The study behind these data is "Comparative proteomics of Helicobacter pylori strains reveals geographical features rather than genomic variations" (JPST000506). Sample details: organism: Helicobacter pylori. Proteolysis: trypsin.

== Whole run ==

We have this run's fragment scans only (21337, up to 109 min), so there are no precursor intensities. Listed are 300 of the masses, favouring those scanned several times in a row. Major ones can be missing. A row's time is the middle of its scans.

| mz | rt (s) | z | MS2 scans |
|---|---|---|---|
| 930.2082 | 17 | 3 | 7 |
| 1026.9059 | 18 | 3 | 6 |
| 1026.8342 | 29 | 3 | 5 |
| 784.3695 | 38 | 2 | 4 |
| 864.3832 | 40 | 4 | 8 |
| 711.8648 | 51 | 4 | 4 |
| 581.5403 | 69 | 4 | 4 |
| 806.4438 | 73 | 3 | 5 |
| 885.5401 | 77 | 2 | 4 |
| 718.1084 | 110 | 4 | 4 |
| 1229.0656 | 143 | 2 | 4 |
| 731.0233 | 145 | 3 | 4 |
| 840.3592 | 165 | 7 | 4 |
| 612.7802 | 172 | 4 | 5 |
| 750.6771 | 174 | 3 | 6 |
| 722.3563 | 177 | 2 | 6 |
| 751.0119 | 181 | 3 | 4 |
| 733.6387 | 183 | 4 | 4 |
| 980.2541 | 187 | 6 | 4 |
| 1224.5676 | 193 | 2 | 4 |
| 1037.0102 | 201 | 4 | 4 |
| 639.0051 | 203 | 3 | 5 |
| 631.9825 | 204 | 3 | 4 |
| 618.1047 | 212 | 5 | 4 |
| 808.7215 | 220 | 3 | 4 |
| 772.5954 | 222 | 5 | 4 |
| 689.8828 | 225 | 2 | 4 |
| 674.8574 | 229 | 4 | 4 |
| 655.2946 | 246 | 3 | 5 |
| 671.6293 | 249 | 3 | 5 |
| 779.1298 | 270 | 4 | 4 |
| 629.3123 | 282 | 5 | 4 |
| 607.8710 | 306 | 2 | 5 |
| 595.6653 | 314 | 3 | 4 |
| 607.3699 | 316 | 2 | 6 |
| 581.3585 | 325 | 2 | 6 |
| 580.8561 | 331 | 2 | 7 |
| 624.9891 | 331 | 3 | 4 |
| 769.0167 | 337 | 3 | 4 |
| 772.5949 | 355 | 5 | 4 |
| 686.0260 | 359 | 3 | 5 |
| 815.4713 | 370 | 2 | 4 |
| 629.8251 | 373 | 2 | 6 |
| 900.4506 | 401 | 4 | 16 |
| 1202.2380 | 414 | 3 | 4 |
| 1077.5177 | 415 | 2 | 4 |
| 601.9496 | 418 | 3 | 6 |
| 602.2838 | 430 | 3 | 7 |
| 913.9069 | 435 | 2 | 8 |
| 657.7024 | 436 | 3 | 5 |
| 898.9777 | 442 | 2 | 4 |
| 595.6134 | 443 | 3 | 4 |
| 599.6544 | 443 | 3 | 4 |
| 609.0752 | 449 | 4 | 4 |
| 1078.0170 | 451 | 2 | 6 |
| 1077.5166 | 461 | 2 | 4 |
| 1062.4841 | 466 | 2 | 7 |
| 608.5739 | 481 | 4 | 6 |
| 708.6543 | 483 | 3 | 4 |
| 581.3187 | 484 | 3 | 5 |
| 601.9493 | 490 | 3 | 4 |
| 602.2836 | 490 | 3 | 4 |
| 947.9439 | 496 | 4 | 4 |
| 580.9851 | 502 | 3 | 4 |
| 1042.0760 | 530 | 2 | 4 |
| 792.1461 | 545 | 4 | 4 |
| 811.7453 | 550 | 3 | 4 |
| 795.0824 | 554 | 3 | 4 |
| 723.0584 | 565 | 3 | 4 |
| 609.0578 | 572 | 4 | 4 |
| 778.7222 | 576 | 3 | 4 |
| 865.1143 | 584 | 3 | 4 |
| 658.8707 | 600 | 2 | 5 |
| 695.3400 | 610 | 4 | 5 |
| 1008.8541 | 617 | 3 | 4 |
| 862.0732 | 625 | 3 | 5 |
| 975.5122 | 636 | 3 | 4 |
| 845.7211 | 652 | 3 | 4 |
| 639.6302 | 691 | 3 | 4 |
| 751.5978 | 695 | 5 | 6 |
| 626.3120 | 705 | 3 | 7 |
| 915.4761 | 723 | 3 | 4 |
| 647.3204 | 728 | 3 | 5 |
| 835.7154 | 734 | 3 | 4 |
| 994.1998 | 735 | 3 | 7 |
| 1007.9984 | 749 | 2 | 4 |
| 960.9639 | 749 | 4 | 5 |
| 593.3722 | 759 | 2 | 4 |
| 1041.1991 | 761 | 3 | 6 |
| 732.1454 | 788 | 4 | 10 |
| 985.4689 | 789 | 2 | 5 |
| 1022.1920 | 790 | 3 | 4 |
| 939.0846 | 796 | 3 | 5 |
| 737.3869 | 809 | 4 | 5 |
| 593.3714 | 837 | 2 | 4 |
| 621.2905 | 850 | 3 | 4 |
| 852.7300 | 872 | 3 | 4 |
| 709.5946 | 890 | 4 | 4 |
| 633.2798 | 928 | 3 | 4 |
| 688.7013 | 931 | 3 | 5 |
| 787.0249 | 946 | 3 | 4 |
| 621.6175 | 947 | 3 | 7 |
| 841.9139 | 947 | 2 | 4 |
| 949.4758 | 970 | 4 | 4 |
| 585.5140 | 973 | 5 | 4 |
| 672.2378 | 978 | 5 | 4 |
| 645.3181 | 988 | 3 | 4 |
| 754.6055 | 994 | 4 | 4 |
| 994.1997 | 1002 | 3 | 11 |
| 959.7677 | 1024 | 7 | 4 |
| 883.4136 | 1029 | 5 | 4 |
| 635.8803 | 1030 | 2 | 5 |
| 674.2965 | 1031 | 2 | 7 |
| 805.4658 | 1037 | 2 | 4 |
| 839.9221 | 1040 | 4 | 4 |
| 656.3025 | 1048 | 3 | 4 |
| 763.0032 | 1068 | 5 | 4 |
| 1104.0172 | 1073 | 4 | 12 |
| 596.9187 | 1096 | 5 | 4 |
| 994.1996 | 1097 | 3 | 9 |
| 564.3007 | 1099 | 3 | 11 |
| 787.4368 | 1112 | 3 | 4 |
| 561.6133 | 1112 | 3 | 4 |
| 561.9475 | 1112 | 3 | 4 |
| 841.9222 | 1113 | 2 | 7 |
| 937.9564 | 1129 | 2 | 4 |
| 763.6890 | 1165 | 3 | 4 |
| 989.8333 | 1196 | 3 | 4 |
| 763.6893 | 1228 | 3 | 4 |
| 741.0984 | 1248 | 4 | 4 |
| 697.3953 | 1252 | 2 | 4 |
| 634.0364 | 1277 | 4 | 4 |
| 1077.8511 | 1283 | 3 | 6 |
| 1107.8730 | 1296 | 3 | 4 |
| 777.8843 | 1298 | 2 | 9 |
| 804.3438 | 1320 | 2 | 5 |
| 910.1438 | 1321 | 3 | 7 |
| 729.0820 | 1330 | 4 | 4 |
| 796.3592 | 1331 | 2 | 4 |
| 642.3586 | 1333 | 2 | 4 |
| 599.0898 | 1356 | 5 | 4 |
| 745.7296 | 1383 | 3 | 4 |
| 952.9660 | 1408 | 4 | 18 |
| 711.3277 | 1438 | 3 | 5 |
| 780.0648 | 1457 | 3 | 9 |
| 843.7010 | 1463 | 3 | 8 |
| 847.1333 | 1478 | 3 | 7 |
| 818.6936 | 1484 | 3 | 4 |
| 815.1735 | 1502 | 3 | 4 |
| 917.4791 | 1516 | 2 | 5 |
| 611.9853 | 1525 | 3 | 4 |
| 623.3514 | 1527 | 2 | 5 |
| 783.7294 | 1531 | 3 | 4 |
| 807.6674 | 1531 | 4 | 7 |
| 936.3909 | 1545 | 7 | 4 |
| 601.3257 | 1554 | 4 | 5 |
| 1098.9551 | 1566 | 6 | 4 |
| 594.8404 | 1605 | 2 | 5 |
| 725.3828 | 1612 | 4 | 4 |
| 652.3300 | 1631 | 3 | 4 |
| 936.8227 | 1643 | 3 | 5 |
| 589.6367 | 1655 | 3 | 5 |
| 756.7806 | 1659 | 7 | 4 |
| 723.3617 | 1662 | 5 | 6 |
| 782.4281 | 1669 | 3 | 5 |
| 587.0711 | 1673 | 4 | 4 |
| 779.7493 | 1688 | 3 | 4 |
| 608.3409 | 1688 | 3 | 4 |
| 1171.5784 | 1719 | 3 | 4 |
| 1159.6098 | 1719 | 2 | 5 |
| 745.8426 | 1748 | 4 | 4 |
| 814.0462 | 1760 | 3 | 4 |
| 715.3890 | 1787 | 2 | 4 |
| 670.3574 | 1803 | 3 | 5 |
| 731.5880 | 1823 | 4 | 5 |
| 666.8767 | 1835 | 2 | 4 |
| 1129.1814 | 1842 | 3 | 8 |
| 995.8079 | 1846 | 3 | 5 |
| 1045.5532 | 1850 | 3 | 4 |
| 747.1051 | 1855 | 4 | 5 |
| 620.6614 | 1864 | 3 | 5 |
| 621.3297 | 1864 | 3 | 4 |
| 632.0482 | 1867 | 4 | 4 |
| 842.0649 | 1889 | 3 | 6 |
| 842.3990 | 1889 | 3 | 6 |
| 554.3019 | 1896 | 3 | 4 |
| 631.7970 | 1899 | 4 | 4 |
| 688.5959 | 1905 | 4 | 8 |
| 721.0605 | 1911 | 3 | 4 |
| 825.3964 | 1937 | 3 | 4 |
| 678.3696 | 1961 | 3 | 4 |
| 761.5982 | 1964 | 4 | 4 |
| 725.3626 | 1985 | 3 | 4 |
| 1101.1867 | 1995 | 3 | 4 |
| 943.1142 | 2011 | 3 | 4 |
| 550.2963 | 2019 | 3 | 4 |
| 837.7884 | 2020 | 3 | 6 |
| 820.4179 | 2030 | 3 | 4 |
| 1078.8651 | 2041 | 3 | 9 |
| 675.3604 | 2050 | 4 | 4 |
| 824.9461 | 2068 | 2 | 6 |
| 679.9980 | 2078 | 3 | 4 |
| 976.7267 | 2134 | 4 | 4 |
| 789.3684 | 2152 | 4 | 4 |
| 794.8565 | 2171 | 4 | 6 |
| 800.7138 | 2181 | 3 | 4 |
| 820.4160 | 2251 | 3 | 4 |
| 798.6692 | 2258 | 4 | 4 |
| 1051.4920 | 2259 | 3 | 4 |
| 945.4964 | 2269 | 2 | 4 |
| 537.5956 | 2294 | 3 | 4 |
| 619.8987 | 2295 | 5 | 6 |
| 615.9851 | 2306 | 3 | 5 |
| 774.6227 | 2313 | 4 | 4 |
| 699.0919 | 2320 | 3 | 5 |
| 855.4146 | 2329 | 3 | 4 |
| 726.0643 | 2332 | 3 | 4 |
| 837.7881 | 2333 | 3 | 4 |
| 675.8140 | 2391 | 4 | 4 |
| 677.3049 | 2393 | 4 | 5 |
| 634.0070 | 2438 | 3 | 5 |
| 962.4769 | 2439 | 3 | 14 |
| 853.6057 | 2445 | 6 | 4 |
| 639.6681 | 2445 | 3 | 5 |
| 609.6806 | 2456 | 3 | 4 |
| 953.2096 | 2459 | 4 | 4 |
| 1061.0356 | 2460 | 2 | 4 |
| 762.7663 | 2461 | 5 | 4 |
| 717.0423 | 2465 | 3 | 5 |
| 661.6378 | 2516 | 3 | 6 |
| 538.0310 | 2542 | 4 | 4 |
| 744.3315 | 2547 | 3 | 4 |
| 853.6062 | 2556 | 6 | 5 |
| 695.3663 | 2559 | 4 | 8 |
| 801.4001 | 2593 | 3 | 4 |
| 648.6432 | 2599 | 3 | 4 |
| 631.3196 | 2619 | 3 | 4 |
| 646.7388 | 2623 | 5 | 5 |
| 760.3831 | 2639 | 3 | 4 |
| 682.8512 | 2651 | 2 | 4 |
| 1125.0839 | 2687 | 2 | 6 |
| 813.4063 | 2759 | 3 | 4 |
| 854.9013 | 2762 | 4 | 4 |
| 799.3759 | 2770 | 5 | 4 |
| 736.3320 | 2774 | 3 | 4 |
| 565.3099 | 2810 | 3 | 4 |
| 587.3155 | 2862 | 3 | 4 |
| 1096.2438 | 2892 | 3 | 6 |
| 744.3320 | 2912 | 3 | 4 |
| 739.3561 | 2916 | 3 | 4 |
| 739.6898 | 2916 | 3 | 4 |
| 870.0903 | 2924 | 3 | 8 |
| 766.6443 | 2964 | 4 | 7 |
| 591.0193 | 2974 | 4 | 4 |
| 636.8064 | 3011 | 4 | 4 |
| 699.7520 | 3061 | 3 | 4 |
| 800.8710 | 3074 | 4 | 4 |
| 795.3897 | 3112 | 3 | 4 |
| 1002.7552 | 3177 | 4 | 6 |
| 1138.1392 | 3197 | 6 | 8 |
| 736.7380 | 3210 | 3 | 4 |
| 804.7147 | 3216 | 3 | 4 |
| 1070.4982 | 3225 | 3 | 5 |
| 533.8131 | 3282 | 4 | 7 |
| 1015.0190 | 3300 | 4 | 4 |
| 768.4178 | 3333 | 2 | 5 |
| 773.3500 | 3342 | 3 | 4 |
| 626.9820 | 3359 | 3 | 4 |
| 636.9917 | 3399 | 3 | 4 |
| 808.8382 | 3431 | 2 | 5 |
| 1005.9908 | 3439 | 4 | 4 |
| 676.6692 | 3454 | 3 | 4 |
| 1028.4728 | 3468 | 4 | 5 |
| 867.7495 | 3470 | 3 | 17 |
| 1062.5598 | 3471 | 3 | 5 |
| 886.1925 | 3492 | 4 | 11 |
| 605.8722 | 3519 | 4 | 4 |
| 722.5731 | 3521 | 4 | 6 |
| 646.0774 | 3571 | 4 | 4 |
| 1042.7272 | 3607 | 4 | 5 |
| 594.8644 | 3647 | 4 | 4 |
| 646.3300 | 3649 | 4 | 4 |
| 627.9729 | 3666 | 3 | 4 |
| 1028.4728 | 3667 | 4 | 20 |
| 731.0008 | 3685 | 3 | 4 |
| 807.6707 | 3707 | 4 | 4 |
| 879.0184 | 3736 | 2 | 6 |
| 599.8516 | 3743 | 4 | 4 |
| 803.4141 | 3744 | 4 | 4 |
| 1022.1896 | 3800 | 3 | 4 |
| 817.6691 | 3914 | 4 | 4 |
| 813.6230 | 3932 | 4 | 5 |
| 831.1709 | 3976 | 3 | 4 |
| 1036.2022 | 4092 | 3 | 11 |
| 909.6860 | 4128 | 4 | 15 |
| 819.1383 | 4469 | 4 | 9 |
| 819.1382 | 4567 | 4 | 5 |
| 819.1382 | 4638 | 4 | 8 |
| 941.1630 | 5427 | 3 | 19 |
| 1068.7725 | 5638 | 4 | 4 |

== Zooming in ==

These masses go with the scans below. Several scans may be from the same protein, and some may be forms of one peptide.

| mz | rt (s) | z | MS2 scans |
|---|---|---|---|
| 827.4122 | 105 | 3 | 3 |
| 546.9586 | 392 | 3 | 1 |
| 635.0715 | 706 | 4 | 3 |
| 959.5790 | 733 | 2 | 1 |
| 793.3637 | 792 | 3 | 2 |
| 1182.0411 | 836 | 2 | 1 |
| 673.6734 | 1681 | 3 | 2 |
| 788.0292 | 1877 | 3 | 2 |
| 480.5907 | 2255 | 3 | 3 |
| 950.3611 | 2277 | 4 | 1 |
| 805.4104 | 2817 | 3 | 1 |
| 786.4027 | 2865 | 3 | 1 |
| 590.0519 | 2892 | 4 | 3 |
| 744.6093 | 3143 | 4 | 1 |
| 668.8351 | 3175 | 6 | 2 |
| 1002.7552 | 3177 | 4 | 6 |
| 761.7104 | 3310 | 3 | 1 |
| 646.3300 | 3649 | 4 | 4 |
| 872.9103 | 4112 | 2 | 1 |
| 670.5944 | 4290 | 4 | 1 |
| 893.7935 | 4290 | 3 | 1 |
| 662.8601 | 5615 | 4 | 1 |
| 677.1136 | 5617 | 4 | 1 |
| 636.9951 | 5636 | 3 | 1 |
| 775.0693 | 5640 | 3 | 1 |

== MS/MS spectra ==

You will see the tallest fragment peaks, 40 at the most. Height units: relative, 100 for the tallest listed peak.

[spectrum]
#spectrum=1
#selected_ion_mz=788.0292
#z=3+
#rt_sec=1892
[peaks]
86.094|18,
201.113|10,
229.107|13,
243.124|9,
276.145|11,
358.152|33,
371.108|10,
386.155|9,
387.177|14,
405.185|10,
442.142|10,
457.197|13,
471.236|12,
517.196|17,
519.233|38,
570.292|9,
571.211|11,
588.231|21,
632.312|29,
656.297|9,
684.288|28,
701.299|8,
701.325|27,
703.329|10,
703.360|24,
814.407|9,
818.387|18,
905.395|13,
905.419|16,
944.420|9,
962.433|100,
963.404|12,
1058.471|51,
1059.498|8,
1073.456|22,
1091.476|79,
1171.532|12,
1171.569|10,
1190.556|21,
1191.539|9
Putative IDs:
- MDGNVAILEDIVEGSDALSEER (confidence 60%)
Protein: a variant or close relative of Neuraminyllactose-binding hemagglutinin (HPATCC43504_01196, A0AAD1G3T1), if the peptide is right
Fragment matches:
1191.539,y11
701.325,b7
814.407,b8
1058.471,b10
1171.569,b11
571.211,b6-NH3
86.094,immonium L/I

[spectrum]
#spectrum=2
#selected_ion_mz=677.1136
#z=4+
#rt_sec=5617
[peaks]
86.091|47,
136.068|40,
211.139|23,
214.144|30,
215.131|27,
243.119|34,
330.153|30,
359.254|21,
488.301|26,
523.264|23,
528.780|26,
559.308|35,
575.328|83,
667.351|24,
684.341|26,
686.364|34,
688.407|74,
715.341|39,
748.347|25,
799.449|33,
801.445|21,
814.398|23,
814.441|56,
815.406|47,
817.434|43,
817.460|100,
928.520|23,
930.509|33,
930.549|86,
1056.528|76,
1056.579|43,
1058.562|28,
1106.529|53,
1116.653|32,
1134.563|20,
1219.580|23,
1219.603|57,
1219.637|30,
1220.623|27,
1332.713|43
Putative IDs:
- (cam)-AISKEEVLEYIGSLSVLELSELVK (confidence 15%)
- AISK(cam)EEVLEYIGSLSVLELSELVK (confidence 5%)
- AISKE(cam)EVLEYIGSLSVLELSELVK (confidence 5%)
- AISKEE(cam)VLEYIGSLSVLELSELVK (confidence 5%)
Protein: Large ribosomal subunit protein bL12 (rplL, P55834), if the peptide is right
Fragment matches under the best match:
488.301,y4
817.460,y7
930.549,y8
1116.653,y10
814.441,b7
528.780,b9 2+
1219.637,b10
1332.713,b11
799.449,y7-H2O
686.364,b12-H2O 2+

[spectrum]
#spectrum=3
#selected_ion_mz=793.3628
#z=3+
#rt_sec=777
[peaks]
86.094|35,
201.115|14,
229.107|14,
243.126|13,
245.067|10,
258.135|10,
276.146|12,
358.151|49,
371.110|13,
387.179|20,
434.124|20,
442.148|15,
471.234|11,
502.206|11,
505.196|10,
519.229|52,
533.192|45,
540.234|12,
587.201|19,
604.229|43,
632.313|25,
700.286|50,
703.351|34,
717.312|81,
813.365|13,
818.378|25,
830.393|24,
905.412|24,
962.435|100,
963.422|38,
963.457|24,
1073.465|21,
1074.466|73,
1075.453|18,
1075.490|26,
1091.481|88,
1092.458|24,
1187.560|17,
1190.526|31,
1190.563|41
Putative IDs:
- M(ox)DGNVAILEDIVEGSDALSEER (confidence 90%)
Protein: a variant or close relative of Neuraminyllactose-binding hemagglutinin (HPATCC43504_01196, A0AAD1G3T1)
Fragment matches:
963.422,y9
1092.458,y10
434.124,b4
533.192,b5
604.229,b6
717.312,b7
830.393,b8
1074.466,b10
540.234,b6-CH4SO
587.201,b6-NH3
700.286,b7-NH3
813.365,b8-NH3
505.196,a5
387.179,internal SDAL
471.234,internal ILED
86.094,immonium L/I

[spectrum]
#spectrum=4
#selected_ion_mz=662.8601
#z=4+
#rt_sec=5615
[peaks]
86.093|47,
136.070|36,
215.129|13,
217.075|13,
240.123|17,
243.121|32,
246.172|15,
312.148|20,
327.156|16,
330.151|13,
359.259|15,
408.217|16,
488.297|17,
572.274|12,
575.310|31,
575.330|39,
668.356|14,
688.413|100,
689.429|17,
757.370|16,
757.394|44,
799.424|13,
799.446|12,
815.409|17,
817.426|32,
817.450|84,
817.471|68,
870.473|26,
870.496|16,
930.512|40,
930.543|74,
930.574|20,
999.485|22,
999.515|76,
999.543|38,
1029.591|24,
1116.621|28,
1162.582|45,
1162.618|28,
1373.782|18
Putative IDs:
- AISKEEVLEYIGSLSVLELSELVK (confidence 90%)
Protein: Large ribosomal subunit protein bL12 (rplL, P55834)
Fragment matches:
359.259,y3
488.297,y4
575.330,y5
688.413,y6
817.471,y7
930.543,y8
1029.591,y9
1116.621,y10
1373.782,y13
757.394,b7
870.496,b8
999.543,b9
1162.582,b10
799.446,y7-H2O
86.093,immonium L/I

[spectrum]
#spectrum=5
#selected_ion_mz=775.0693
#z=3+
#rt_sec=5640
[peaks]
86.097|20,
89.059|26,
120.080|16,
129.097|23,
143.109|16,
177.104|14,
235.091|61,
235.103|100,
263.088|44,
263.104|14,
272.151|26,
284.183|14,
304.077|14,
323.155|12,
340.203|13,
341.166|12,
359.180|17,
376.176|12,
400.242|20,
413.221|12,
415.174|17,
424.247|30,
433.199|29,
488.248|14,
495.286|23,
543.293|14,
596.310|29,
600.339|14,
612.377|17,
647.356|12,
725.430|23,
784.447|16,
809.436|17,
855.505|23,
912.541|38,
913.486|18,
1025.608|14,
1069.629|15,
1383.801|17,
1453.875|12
Putative IDs: none found

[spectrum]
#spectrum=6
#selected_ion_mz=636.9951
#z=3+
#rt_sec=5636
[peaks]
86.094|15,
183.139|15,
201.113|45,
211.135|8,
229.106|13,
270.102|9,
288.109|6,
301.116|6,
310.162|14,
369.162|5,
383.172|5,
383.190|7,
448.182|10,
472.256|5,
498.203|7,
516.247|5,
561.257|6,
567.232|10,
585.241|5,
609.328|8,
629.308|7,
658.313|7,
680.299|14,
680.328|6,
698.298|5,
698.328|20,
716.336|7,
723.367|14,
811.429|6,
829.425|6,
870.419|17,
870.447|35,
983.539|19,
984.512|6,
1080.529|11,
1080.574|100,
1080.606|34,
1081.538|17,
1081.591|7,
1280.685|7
Putative IDs:
- DLGTELSLPLFNWLYK (confidence 90%)
Protein: Sodium:calcium antiporter (EC547_03770, A0AB37V0X6)
Fragment matches:
609.328,y4
723.367,y5
870.447,y6
983.539,y7
1080.574,y8
1280.685,y10
629.308,b6
716.336,b7
829.425,b8
698.328,b7-H2O
811.429,b8-H2O
86.094,immonium L/I

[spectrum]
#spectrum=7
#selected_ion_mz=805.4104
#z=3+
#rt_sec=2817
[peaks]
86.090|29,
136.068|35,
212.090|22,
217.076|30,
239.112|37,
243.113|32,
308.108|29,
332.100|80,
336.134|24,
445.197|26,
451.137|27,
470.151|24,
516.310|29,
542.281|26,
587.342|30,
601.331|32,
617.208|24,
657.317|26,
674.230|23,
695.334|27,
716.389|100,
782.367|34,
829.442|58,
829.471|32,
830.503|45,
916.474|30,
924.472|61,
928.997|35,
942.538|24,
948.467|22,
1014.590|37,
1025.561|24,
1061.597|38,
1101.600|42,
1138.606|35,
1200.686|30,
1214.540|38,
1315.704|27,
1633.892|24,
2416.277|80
Putative IDs:
- SEDIIHSFGIDVSK(cam)IEAVIER (confidence 90%)
Protein: a variant or close relative of Neuraminyllactose-binding hemagglutinin (HPATCC43504_01196, A0AAD1G3T1)
Fragment matches:
516.310,y4
587.342,y5
716.389,y6
829.471,y7
1014.590,y8
1101.600,y9
1200.686,y10
1315.704,y11
928.997,y16 2+
217.076,b2
445.197,b4
695.334,b6
782.367,b7
1214.540,b11
657.317,b12 2+

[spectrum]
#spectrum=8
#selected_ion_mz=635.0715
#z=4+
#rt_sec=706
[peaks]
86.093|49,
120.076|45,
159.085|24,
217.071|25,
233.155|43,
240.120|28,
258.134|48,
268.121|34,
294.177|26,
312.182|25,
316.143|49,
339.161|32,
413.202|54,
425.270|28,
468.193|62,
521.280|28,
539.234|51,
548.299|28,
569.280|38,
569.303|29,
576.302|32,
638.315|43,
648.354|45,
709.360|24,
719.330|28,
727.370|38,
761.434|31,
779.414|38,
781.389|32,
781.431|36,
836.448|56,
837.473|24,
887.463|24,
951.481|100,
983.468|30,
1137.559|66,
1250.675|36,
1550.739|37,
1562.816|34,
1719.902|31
Putative IDs:
- (cam)-EVAEAVAFLLSDHSSYITGETLK (confidence 25%)
- E(cam)VAEAVAFLLSDHSSYITGETLK (confidence 15%)
Protein: 3-oxoacyl-[acyl-carrier-protein] reductase (fabG, A0A7K1P154), if the peptide is right
Fragment matches under the best match:
648.354,y6
761.434,y7
1550.739,y14
727.370,b7
339.161,b3-H2O
638.315,b6-H2O
709.360,b7-H2O

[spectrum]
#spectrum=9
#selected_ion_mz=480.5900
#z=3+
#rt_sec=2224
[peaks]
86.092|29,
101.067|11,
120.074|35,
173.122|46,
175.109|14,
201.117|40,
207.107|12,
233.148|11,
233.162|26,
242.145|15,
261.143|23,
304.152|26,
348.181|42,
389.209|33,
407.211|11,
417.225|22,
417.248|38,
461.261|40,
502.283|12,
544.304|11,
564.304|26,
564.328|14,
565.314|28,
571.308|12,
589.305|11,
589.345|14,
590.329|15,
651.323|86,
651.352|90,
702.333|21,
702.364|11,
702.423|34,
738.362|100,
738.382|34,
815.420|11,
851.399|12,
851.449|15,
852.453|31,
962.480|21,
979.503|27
Putative IDs:
- SLFLQLSSFLER (confidence 99%)
Protein: Neuraminyllactose-binding hemagglutinin (HPATCC43504_01196, A0AAD1G3T1)
Fragment matches:
417.248,y3
564.304,y4
651.352,y5
738.382,y6
851.449,y7
979.503,y8
589.345,b5
702.423,b6
417.225,y7-H2O 2+
962.480,y8-NH3

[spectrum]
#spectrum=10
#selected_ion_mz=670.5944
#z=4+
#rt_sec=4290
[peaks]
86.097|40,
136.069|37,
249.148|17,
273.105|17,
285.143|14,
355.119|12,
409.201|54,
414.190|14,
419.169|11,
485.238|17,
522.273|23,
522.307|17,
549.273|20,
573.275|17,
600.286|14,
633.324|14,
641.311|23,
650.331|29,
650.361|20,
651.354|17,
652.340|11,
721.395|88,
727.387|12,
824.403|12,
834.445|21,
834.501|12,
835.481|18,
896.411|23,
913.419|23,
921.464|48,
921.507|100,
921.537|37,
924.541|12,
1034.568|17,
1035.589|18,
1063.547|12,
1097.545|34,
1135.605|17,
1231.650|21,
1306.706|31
Putative IDs:
- GVQENLNSALALYGNTISLAQLYAR (confidence 90%)
Protein: a variant or close relative of 3-methyladenine DNA glycosylase (AA973_03585, A0A1A9HAV0)
Fragment matches:
522.307,y4
650.361,y5
721.395,y6
921.507,y8
1306.706,y12
1097.545,b11
633.324,y5-NH3
824.403,b8-H2O
896.411,b9-NH3
86.097,immonium L/I

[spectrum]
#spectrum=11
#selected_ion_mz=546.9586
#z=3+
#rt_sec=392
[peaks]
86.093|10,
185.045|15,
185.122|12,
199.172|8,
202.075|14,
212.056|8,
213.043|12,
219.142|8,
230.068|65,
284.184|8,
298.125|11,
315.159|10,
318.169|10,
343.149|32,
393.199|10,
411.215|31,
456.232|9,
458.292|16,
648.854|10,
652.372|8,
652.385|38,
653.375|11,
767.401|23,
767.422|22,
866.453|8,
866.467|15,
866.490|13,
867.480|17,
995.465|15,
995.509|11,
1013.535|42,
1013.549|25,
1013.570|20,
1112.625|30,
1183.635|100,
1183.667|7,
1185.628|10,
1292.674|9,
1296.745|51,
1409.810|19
Putative IDs:
- DNLIAVFVDH(cam)GLLR (confidence 70%)
Protein: GMP synthase [glutamine-hydrolyzing] (guaA, A0A7K1P1P9), if the peptide is right
Fragment matches:
652.385,y5
767.422,y6
866.490,y7
1013.549,y8
1112.625,y9
1183.667,y10
1296.745,y11
1409.810,y12

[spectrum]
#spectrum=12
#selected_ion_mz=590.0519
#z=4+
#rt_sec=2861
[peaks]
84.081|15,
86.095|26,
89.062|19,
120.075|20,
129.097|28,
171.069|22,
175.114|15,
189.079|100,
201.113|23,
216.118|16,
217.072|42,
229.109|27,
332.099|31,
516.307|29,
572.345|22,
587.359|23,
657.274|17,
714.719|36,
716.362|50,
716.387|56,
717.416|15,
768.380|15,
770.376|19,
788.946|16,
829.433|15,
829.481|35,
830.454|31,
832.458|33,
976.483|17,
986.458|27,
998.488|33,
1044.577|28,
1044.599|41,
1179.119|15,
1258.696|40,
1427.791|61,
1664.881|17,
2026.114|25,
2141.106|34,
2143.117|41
Compared with scan 7, this peptide measures about 57.03 Da lighter. Shared peaks include that scan's y4, y6 and y7. Moved by the same mass: scan 7's y11 to 1258.696.
Putative IDs:
- SEDIIHSFGIDVSKIEAVIER (confidence 85%)
Protein: a variant or close relative of Neuraminyllactose-binding hemagglutinin (HPATCC43504_01196, A0AAD1G3T1)
Fragment matches:
516.307,y4
587.359,y5
716.387,y6
829.481,y7
1044.599,y9
572.345,y10 2+
1258.696,y11
2026.114,y18
986.458,b9
1179.119,precursor 2+
84.081,immonium K-NH3
86.095,immonium L/I

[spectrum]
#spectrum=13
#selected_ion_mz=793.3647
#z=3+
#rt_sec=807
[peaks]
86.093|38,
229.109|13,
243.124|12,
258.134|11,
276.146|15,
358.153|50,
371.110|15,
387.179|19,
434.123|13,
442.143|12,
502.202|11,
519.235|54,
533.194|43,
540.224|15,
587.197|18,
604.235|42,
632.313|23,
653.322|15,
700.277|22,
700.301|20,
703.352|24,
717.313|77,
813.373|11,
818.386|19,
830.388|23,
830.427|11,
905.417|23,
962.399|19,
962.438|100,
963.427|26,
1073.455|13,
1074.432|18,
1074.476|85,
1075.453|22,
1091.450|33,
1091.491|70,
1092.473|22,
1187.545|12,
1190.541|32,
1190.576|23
The same precursor as scan 3 and at about the same time. The peaks in common include that scan's b4, b5, b6, b7, b8, b10, y9 and y10.
Putative IDs:
- M(ox)DGNVAILEDIVEGSDALSEER (confidence 90%)
Protein: a variant or close relative of Neuraminyllactose-binding hemagglutinin (HPATCC43504_01196, A0AAD1G3T1)
Fragment matches:
963.427,y9
1092.473,y10
434.123,b4
533.194,b5
604.235,b6
717.313,b7
830.388,b8
1074.476,b10
1187.545,b11
1075.453,y10-NH3
587.197,b6-NH3
653.322,b7-CH4SO
700.301,b7-NH3
813.373,b8-NH3
86.093,immonium L/I

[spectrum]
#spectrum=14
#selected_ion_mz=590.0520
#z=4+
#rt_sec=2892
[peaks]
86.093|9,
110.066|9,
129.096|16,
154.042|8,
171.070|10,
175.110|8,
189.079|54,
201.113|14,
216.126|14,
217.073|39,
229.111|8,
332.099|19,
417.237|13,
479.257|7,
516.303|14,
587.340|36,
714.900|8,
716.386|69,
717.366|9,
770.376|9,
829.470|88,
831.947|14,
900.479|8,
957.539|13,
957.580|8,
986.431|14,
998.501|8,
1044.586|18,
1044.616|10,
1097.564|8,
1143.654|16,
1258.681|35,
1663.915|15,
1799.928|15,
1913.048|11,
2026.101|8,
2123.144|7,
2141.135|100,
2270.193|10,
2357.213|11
The same precursor as scan 12. Recurring here: that scan's y4, y6, y7, y9, y11 and y18.
Putative IDs:
- SEDIIHSFGIDVSKIEAVIER (confidence 90%)
- SEDIIHSFGVDISKIEAVIER (confidence 5%)
Protein: a variant or close relative of Neuraminyllactose-binding hemagglutinin (HPATCC43504_01196, A0AAD1G3T1)
Fragment matches under the best match:
417.237,y3
516.303,y4
587.340,y5
716.386,y6
829.470,y7
957.580,y8
1044.616,y9
1143.654,y10
1258.681,y11
714.900,y13 2+
831.947,y15 2+
1799.928,y16
900.479,y16 2+
1913.048,y17
2026.101,y18
2141.135,y19
2270.193,y20
986.431,b9
2123.144,y19-H2O
2357.213,precursor
479.257,internal DIIH
86.093,immonium L/I

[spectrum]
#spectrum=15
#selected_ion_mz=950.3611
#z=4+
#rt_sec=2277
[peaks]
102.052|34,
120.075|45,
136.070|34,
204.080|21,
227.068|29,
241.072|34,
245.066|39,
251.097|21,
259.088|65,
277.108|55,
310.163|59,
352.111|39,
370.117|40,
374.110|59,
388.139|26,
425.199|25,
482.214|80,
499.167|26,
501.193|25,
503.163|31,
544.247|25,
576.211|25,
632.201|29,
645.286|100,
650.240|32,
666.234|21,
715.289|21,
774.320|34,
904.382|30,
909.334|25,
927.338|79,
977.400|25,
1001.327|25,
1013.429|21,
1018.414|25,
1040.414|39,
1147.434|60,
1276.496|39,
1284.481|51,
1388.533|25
Putative IDs:
- M(ox)KDYEDELEDFEEEELEGFEEEDEEYGDYK (confidence 90%)
Protein: Highly acidic protein (AA973_02895, A0A0B2EHZ0)
Fragment matches:
425.199,y3
482.214,y4
645.286,y5
774.320,y6
1018.414,y8
1147.434,y9
1276.496,y10
927.338,b7
1040.414,b8
1284.481,b10
501.193,y8-NH3 2+
666.234,b5-NH3
909.334,b7-H2O

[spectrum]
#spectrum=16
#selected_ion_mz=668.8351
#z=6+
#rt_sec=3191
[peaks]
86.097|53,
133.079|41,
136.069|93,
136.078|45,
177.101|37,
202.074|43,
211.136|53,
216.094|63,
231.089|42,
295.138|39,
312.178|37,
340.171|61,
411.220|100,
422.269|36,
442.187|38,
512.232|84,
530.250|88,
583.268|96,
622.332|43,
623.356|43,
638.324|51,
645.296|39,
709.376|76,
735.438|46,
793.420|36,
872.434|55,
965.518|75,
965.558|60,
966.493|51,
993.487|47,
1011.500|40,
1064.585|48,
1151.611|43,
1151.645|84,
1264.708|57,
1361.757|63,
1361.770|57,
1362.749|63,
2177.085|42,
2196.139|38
Putative IDs: none found

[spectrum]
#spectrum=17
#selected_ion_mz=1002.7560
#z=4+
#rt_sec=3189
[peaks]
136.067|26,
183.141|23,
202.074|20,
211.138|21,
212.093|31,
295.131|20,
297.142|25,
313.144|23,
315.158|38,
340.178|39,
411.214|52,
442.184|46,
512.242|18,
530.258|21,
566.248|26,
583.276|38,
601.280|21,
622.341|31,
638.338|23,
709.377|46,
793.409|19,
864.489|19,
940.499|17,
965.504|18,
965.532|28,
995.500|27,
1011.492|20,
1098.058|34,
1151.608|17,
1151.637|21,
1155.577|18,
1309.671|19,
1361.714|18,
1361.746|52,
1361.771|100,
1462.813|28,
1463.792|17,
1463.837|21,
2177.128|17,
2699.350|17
Putative IDs: not identified

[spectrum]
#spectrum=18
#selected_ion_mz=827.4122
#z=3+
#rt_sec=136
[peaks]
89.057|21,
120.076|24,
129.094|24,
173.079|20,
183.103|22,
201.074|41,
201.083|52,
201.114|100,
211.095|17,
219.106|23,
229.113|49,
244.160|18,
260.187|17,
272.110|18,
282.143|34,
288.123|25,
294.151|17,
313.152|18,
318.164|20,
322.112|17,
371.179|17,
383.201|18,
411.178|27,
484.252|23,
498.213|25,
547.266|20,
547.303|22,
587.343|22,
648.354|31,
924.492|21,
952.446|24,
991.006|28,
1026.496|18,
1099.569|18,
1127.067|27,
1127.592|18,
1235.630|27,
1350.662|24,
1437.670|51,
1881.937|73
Putative IDs:
- EVAEAVAFLLSDHSSYITGETLK (confidence 90%)
Protein: 3-oxoacyl-[acyl-carrier-protein] reductase (fabG, A0A7K1P154)
Fragment matches:
547.303,y5
648.354,y6
924.492,y8
1235.630,y11
1437.670,y13
1881.937,y17
991.006,y18 2+
229.113,b2
282.143,b3-H2O
411.178,b4-H2O

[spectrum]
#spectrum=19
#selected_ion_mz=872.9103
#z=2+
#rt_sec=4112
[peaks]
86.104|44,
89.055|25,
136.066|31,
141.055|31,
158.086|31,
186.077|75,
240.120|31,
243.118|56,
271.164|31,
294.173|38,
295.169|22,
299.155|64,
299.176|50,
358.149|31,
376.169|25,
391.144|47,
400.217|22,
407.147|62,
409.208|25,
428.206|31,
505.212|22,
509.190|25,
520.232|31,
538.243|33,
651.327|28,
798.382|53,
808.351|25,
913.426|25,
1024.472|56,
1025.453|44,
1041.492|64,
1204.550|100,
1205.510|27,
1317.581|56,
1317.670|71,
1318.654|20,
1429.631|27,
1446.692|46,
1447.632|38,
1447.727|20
Putative IDs:
- NALELYQDFIEDFK (confidence 95%)
Protein: Molybdopterin synthase catalytic subunit (BB432_05570, A0AAX0RJZ1)
Fragment matches:
409.208,y3
538.243,y4
651.327,y5
913.426,y7
1041.492,y8
1204.550,y9
1446.692,y11
299.176,b3
428.206,b4
520.232,y4-H2O
1024.472,y8-NH3
1429.631,y11-NH3
1318.654,b11-H2O
400.217,a4

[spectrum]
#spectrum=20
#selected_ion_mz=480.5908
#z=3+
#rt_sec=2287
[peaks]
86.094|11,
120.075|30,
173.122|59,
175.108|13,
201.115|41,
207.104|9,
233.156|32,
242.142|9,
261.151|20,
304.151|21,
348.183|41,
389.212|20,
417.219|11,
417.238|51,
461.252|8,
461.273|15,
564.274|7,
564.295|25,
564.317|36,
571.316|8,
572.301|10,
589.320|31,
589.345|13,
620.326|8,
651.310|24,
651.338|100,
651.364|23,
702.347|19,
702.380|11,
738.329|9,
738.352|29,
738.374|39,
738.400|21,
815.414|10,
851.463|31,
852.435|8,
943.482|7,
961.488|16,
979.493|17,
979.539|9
Same precursor as scan 9. Shared peaks include scan 9's b5, y3, y4, y5, y6 and y7.
Putative IDs:
- SLFLQLSSFLER (confidence 99%)
Protein: Neuraminyllactose-binding hemagglutinin (HPATCC43504_01196, A0AAD1G3T1)
Fragment matches:
417.238,y3
564.317,y4
651.338,y5
738.374,y6
851.463,y7
979.539,y8
461.273,b4
589.345,b5
571.316,b5-H2O
572.301,b5-NH3
86.094,immonium L/I

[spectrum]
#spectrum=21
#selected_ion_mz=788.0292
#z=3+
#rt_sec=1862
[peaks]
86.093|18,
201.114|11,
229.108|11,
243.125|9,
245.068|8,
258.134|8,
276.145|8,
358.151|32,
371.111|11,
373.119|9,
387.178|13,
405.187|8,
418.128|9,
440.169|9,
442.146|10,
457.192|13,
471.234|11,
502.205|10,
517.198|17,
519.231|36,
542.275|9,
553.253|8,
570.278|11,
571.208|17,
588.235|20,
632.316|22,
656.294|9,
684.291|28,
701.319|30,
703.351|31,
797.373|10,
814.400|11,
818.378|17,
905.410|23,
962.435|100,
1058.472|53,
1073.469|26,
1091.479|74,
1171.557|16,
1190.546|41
Against scan 3, this peptide measures about 16.00 Da lighter. Shifted by that mass: that scan's b4 to 418.128, b5 to 517.198, b6 to 588.235, b7 to 701.319, b8 to 814.400.
Putative IDs:
- MDGNVAILEDIVEGSDALSEER (confidence 90%)
Protein: a variant or close relative of Neuraminyllactose-binding hemagglutinin (HPATCC43504_01196, A0AAD1G3T1)
Fragment matches:
418.128,b4
517.198,b5
588.235,b6
701.319,b7
814.400,b8
1058.472,b10
1171.557,b11
571.208,b6-NH3
684.291,b7-NH3
797.373,b8-NH3
86.093,immonium L/I

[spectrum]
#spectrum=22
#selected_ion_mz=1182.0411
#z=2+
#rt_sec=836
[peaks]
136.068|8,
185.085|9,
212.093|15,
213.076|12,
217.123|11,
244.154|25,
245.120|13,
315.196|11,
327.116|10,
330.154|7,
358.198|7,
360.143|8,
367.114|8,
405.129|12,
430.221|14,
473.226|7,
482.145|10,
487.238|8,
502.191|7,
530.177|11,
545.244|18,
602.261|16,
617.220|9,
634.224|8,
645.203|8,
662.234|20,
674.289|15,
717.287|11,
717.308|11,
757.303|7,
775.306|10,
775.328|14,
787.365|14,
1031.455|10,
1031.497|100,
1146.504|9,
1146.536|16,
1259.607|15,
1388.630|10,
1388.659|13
Putative IDs:
- DPNN(deam)GYISLEIDPFLEDDAPK (confidence 65%)
- DPN(deam)NGYISLEIDPFLEDDAPK (confidence 25%)
Protein: Transaldolase (tal, A0AAE7P948)
Fragment matches under the best match:
315.196,y3
430.221,y4
545.244,y5
674.289,y6
787.365,y7
1031.497,y9
1146.536,y10
1259.607,y11
1388.659,y12
662.234,b6
775.328,b7
482.145,b5-NH3
645.203,b6-NH3
757.303,b7-H2O
717.308,internal PFLEDD

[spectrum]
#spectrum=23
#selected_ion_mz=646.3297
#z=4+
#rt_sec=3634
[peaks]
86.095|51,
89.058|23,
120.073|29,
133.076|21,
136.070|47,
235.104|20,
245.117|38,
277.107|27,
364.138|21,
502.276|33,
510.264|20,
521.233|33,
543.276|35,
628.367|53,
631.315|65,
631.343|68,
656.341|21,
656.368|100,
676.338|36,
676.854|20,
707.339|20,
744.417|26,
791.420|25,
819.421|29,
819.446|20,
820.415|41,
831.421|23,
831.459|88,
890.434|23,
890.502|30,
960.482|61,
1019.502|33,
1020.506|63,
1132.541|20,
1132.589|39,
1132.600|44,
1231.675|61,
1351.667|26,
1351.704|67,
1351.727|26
Putative IDs:
- LRESGIYAEIVPFFESIENIQK (confidence 90%)
Protein: GMP synthase [glutamine-hydrolyzing] (guaA, A0A7K1P1P9)
Fragment matches:
631.343,y5
744.417,y6
831.459,y7
960.482,y8
1351.704,y11
676.338,y11 2+
656.368,b6
819.446,b7
1019.502,b9
510.264,b9 2+
1132.600,b10
1231.675,b11
656.341,b12-NH3 2+
86.095,immonium L/I

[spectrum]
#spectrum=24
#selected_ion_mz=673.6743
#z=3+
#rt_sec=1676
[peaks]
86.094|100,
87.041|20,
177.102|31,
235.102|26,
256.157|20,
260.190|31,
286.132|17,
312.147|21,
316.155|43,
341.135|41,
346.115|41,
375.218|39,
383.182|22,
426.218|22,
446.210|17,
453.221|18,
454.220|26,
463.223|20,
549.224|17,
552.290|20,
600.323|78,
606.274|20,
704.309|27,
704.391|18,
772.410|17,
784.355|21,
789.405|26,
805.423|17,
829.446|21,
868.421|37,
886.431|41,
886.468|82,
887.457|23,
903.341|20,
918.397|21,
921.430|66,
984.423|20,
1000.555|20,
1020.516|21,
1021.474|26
Putative IDs:
- N(deam)TEIFPFAVLGTQPQDLK (confidence 80%)
Protein: Acyl-[acyl-carrier-protein]--UDP-N-acetylglucosamine O-acyltransferase (lpxA, Q9ZJL7), if the peptide is right
Fragment matches:
375.218,y3
600.323,y5
829.446,y7
886.468,y8
606.274,b5
921.430,b8
1020.516,b9
772.410,y14-NH3 2+
86.094,immonium L/I

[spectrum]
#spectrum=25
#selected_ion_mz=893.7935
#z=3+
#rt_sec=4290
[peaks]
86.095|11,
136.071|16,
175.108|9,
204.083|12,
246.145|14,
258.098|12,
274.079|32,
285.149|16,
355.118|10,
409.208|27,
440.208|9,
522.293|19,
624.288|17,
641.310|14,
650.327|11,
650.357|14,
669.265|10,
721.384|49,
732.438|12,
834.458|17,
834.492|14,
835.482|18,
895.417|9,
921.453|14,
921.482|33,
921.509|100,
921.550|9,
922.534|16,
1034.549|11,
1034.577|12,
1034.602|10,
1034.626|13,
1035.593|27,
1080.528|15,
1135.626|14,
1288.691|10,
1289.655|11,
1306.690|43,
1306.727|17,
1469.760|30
Same neutral mass as scan 10, at another charge and at about the same time. The peaks in common include scan 10's y4, y5, y6, y8 and y12.
Putative IDs:
- GVQENLNSALALYGNTISLAQLYAR (confidence 90%)
Protein: a variant or close relative of 3-methyladenine DNA glycosylase (AA973_03585, A0A1A9HAV0)
Fragment matches:
409.208,y3
522.293,y4
650.357,y5
721.384,y6
834.492,y7
921.509,y8
1034.602,y9
1135.626,y10
1306.727,y12
1469.760,y13
285.149,b3
641.310,b6
1288.691,y12-H2O
1289.655,y12-NH3
624.288,b6-NH3
895.417,b9-H2O
1080.528,b11-NH3
86.095,immonium L/I

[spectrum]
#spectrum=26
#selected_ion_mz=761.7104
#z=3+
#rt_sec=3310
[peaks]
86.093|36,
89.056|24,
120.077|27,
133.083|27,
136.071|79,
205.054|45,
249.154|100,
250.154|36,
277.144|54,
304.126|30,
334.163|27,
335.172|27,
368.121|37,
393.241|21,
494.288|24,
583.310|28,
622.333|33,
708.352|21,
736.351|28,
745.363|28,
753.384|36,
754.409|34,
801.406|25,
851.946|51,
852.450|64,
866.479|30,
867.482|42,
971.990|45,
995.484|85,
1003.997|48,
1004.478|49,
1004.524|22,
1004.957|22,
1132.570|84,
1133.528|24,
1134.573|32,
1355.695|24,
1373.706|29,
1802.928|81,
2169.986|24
Putative IDs:
- LYGM(ox)VTLDQIHEIMQTFVK at M+1 (confidence 85%)
Protein: 3-dehydroquinate dehydratase (aroQ, A0A086RT26)
Fragment matches:
393.241,y3
494.288,y4
753.384,y6
866.479,y7
1132.570,y9
1373.706,y11
801.406,y13 2+
851.946,y14 2+
736.351,y6-NH3
1355.695,y11-H2O
1133.528,b10-NH3
249.154,a2
86.093,immonium L/I
120.077,immonium F
136.071,immonium Y
852.450,y14 2+ isotope
867.482,y7 isotope

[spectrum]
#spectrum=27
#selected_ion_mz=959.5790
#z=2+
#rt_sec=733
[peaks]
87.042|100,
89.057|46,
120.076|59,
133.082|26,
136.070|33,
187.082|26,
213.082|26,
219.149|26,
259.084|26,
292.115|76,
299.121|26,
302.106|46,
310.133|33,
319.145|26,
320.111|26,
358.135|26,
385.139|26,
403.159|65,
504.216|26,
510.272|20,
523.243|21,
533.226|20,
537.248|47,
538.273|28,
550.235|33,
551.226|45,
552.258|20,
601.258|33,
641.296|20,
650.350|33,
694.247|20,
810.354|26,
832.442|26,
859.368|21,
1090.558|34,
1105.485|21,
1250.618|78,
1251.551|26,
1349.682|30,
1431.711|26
Putative IDs: unassigned

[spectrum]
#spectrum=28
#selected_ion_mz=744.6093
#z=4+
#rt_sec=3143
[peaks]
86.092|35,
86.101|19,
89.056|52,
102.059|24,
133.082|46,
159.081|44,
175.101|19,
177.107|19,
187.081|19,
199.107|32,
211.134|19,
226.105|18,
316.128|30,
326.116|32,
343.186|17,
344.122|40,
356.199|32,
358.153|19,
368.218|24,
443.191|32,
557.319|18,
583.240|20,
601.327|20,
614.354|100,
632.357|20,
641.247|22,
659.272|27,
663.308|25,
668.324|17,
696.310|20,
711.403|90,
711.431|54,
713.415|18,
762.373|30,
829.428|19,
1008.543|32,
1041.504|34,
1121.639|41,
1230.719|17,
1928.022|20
Putative IDs:
- C(pyrocam)SIVDTWWQTETGGHIISPLPGATPIR (confidence 40%)
Protein: Acetyl-coenzyme A synthetase (acsA, O25686), if the peptide is right
Fragment matches:
614.354,y6
711.403,y7
356.199,y7 2+
1121.639,y11
344.122,b3
443.191,b4
659.272,b6
368.218,y3-NH3
1928.022,y19-NH3
326.116,b3-H2O
641.247,b6-H2O
316.128,a3

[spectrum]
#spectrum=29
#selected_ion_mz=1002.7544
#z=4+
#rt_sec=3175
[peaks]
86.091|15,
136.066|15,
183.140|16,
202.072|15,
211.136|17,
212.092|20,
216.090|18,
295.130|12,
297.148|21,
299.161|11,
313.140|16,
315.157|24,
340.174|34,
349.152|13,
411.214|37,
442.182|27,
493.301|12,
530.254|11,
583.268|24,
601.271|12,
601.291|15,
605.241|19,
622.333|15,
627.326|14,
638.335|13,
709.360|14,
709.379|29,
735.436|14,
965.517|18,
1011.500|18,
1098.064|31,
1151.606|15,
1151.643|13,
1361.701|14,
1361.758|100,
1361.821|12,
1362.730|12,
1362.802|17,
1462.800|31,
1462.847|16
Putative IDs: unidentified

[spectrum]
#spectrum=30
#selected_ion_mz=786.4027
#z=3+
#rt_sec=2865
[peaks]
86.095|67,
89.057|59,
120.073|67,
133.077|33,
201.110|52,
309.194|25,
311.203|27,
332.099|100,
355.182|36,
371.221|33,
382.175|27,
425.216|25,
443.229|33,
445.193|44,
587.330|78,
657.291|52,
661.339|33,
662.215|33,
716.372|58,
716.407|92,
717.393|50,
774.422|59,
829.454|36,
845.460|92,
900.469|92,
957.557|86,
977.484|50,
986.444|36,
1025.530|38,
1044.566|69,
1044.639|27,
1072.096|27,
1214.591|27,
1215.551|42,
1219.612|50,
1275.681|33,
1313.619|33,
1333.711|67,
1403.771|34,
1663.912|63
Putative IDs:
- SEDIIHSFGVDISKIEAVIER (confidence 50%)
- SEDIIHSFGIDVSKIEAVIER (confidence 40%)
Fragment matches under the best match:
716.372,y6
829.454,y7
957.557,y8
900.469,y16 2+
332.099,b3
445.193,b4
986.444,b9
1313.619,b12
371.221,internal KIE
86.095,immonium L/I

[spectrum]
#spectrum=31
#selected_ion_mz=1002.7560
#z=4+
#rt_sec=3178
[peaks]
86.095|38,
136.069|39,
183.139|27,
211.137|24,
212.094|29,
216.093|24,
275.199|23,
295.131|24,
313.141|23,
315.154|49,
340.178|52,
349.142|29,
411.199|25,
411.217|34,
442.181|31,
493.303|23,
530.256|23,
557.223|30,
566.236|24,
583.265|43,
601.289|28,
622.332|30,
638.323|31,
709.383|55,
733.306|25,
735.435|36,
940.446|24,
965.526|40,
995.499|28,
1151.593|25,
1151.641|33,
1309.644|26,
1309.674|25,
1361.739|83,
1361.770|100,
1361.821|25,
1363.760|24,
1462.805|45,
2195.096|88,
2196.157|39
Putative IDs:
- NSINTAPLEALNAYLLDPNTEYQTPLKSAEIEAFKK at M+1 (confidence 40%)
- NSINTAPLEALNAYLLDPN(deam)TEYQTPLKSAEIEAFKK (confidence 15%)
Protein: a variant or close relative of Transaldolase (tal, A0AAE7P948), if the peptide is right
Fragment matches under the best match:
735.435,y6
530.256,b5
601.289,b6
1309.674,b13
411.199,b4-H2O
86.095,immonium L/I

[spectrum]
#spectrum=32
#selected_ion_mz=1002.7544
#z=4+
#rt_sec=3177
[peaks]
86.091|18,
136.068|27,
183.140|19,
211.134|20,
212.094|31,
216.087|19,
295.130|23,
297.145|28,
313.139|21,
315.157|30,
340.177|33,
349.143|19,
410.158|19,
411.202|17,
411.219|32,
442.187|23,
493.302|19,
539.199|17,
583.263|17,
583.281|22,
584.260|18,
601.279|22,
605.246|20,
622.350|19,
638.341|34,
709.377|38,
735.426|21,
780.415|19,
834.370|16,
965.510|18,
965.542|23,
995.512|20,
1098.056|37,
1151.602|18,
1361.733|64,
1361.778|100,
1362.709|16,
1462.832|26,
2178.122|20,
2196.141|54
Putative IDs:
- NSINTAPLEALNAYLLDPN(deam)TEYQTPLKSAEIEAFKK (confidence 40%)
- NSINTAPLEALNAYLLDPNTEYQ(deam)TPLKSAEIEAFKK (confidence 10%)
- NSINTAPLEALNAYLLDPNTEYQTPLKSAEIEAFKK at M+1 (confidence 5%)
Protein: a variant or close relative of Transaldolase (tal, A0AAE7P948), if the peptide is right
Fragment matches under the best match:
622.350,y5
735.426,y6
1098.056,y19 2+
2178.122,y19-NH3
411.202,b4-H2O
583.281,b6-H2O
584.260,b6-NH3

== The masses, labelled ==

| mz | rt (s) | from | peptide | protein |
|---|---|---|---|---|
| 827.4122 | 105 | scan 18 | EVAEAVAFLLSDHSSYITGETLK | fabG |
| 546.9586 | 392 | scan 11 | DNLIAVFVDH(cam)GLLR (uncertain) | guaA, if the peptide is right |
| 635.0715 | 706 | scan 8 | (cam)-EVAEAVAFLLSDHSSYITGETLK (only a guess) | fabG, if the peptide is right |
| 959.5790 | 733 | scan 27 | not assigned | - |
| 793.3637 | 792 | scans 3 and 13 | M(ox)DGNVAILEDIVEGSDALSEER | a variant or close relative of Neuraminyllactose-binding hemagglutinin (A0AAD1G3T1) |
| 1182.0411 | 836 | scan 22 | DPNN(deam)GYISLEIDPFLEDDAPK (site uncertain) | tal |
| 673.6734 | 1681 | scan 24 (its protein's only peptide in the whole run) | N(deam)TEIFPFAVLGTQPQDLK (uncertain) | lpxA, if the peptide is right (rests on one peptide) |
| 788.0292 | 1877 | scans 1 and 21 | MDGNVAILEDIVEGSDALSEER | a variant or close relative of Neuraminyllactose-binding hemagglutinin (A0AAD1G3T1) |
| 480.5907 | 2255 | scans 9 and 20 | SLFLQLSSFLER | Neuraminyllactose-binding hemagglutinin (A0AAD1G3T1) |
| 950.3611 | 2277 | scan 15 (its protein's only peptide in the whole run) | M(ox)KDYEDELEDFEEEELEGFEEEDEEYGDYK | Highly acidic protein (A0A0B2EHZ0) (rests on one peptide) |
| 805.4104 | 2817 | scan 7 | SEDIIHSFGIDVSK(cam)IEAVIER | a variant or close relative of Neuraminyllactose-binding hemagglutinin (A0AAD1G3T1) |
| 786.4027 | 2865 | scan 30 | SEDIIHSFGVDISKIEAVIER (only a guess) | - |
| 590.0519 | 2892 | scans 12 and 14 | SEDIIHSFGIDVSKIEAVIER | a variant or close relative of Neuraminyllactose-binding hemagglutinin (A0AAD1G3T1) |
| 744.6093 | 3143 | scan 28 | C(pyrocam)SIVDTWWQTETGGHIISPLPGATPIR (only a guess) | acsA, if the peptide is right |
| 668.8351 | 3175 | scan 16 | not assigned | - |
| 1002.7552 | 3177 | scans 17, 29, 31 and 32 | NSINTAPLEALNAYLLDPN(deam)TEYQTPLKSAEIEAFKK (only a guess) | a variant or close relative of tal, if the peptide is right |
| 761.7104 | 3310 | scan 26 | LYGM(ox)VTLDQIHEIMQTFVK at M+1 | aroQ |
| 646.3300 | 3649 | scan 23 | LRESGIYAEIVPFFESIENIQK | guaA |
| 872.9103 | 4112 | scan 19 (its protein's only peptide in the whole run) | NALELYQDFIEDFK | Molybdopterin synthase catalytic subunit (A0AAX0RJZ1) (rests on one peptide) |
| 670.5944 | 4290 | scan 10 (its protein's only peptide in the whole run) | GVQENLNSALALYGNTISLAQLYAR | a variant or close relative of 3-methyladenine DNA glycosylase (A0A1A9HAV0) (rests on one peptide) |
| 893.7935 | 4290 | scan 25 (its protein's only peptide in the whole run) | GVQENLNSALALYGNTISLAQLYAR | a variant or close relative of 3-methyladenine DNA glycosylase (A0A1A9HAV0) (rests on one peptide) |
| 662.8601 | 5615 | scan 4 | AISKEEVLEYIGSLSVLELSELVK | rplL |
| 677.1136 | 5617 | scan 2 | (cam)-AISKEEVLEYIGSLSVLELSELVK (only a guess) | rplL, if the peptide is right |
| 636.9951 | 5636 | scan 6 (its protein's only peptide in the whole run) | DLGTELSLPLFNWLYK | Sodium:calcium antiporter (A0AB37V0X6) (rests on one peptide) |
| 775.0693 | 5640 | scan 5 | not assigned | - |

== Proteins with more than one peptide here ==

- Scans 3, 7, 9, 12, 13, 14, 20 and 21: 3 peptides of Neuraminyllactose-binding hemagglutinin (HPATCC43504_01196, A0AAD1G3T1) or of its close relatives. Scan 1 may belong here too.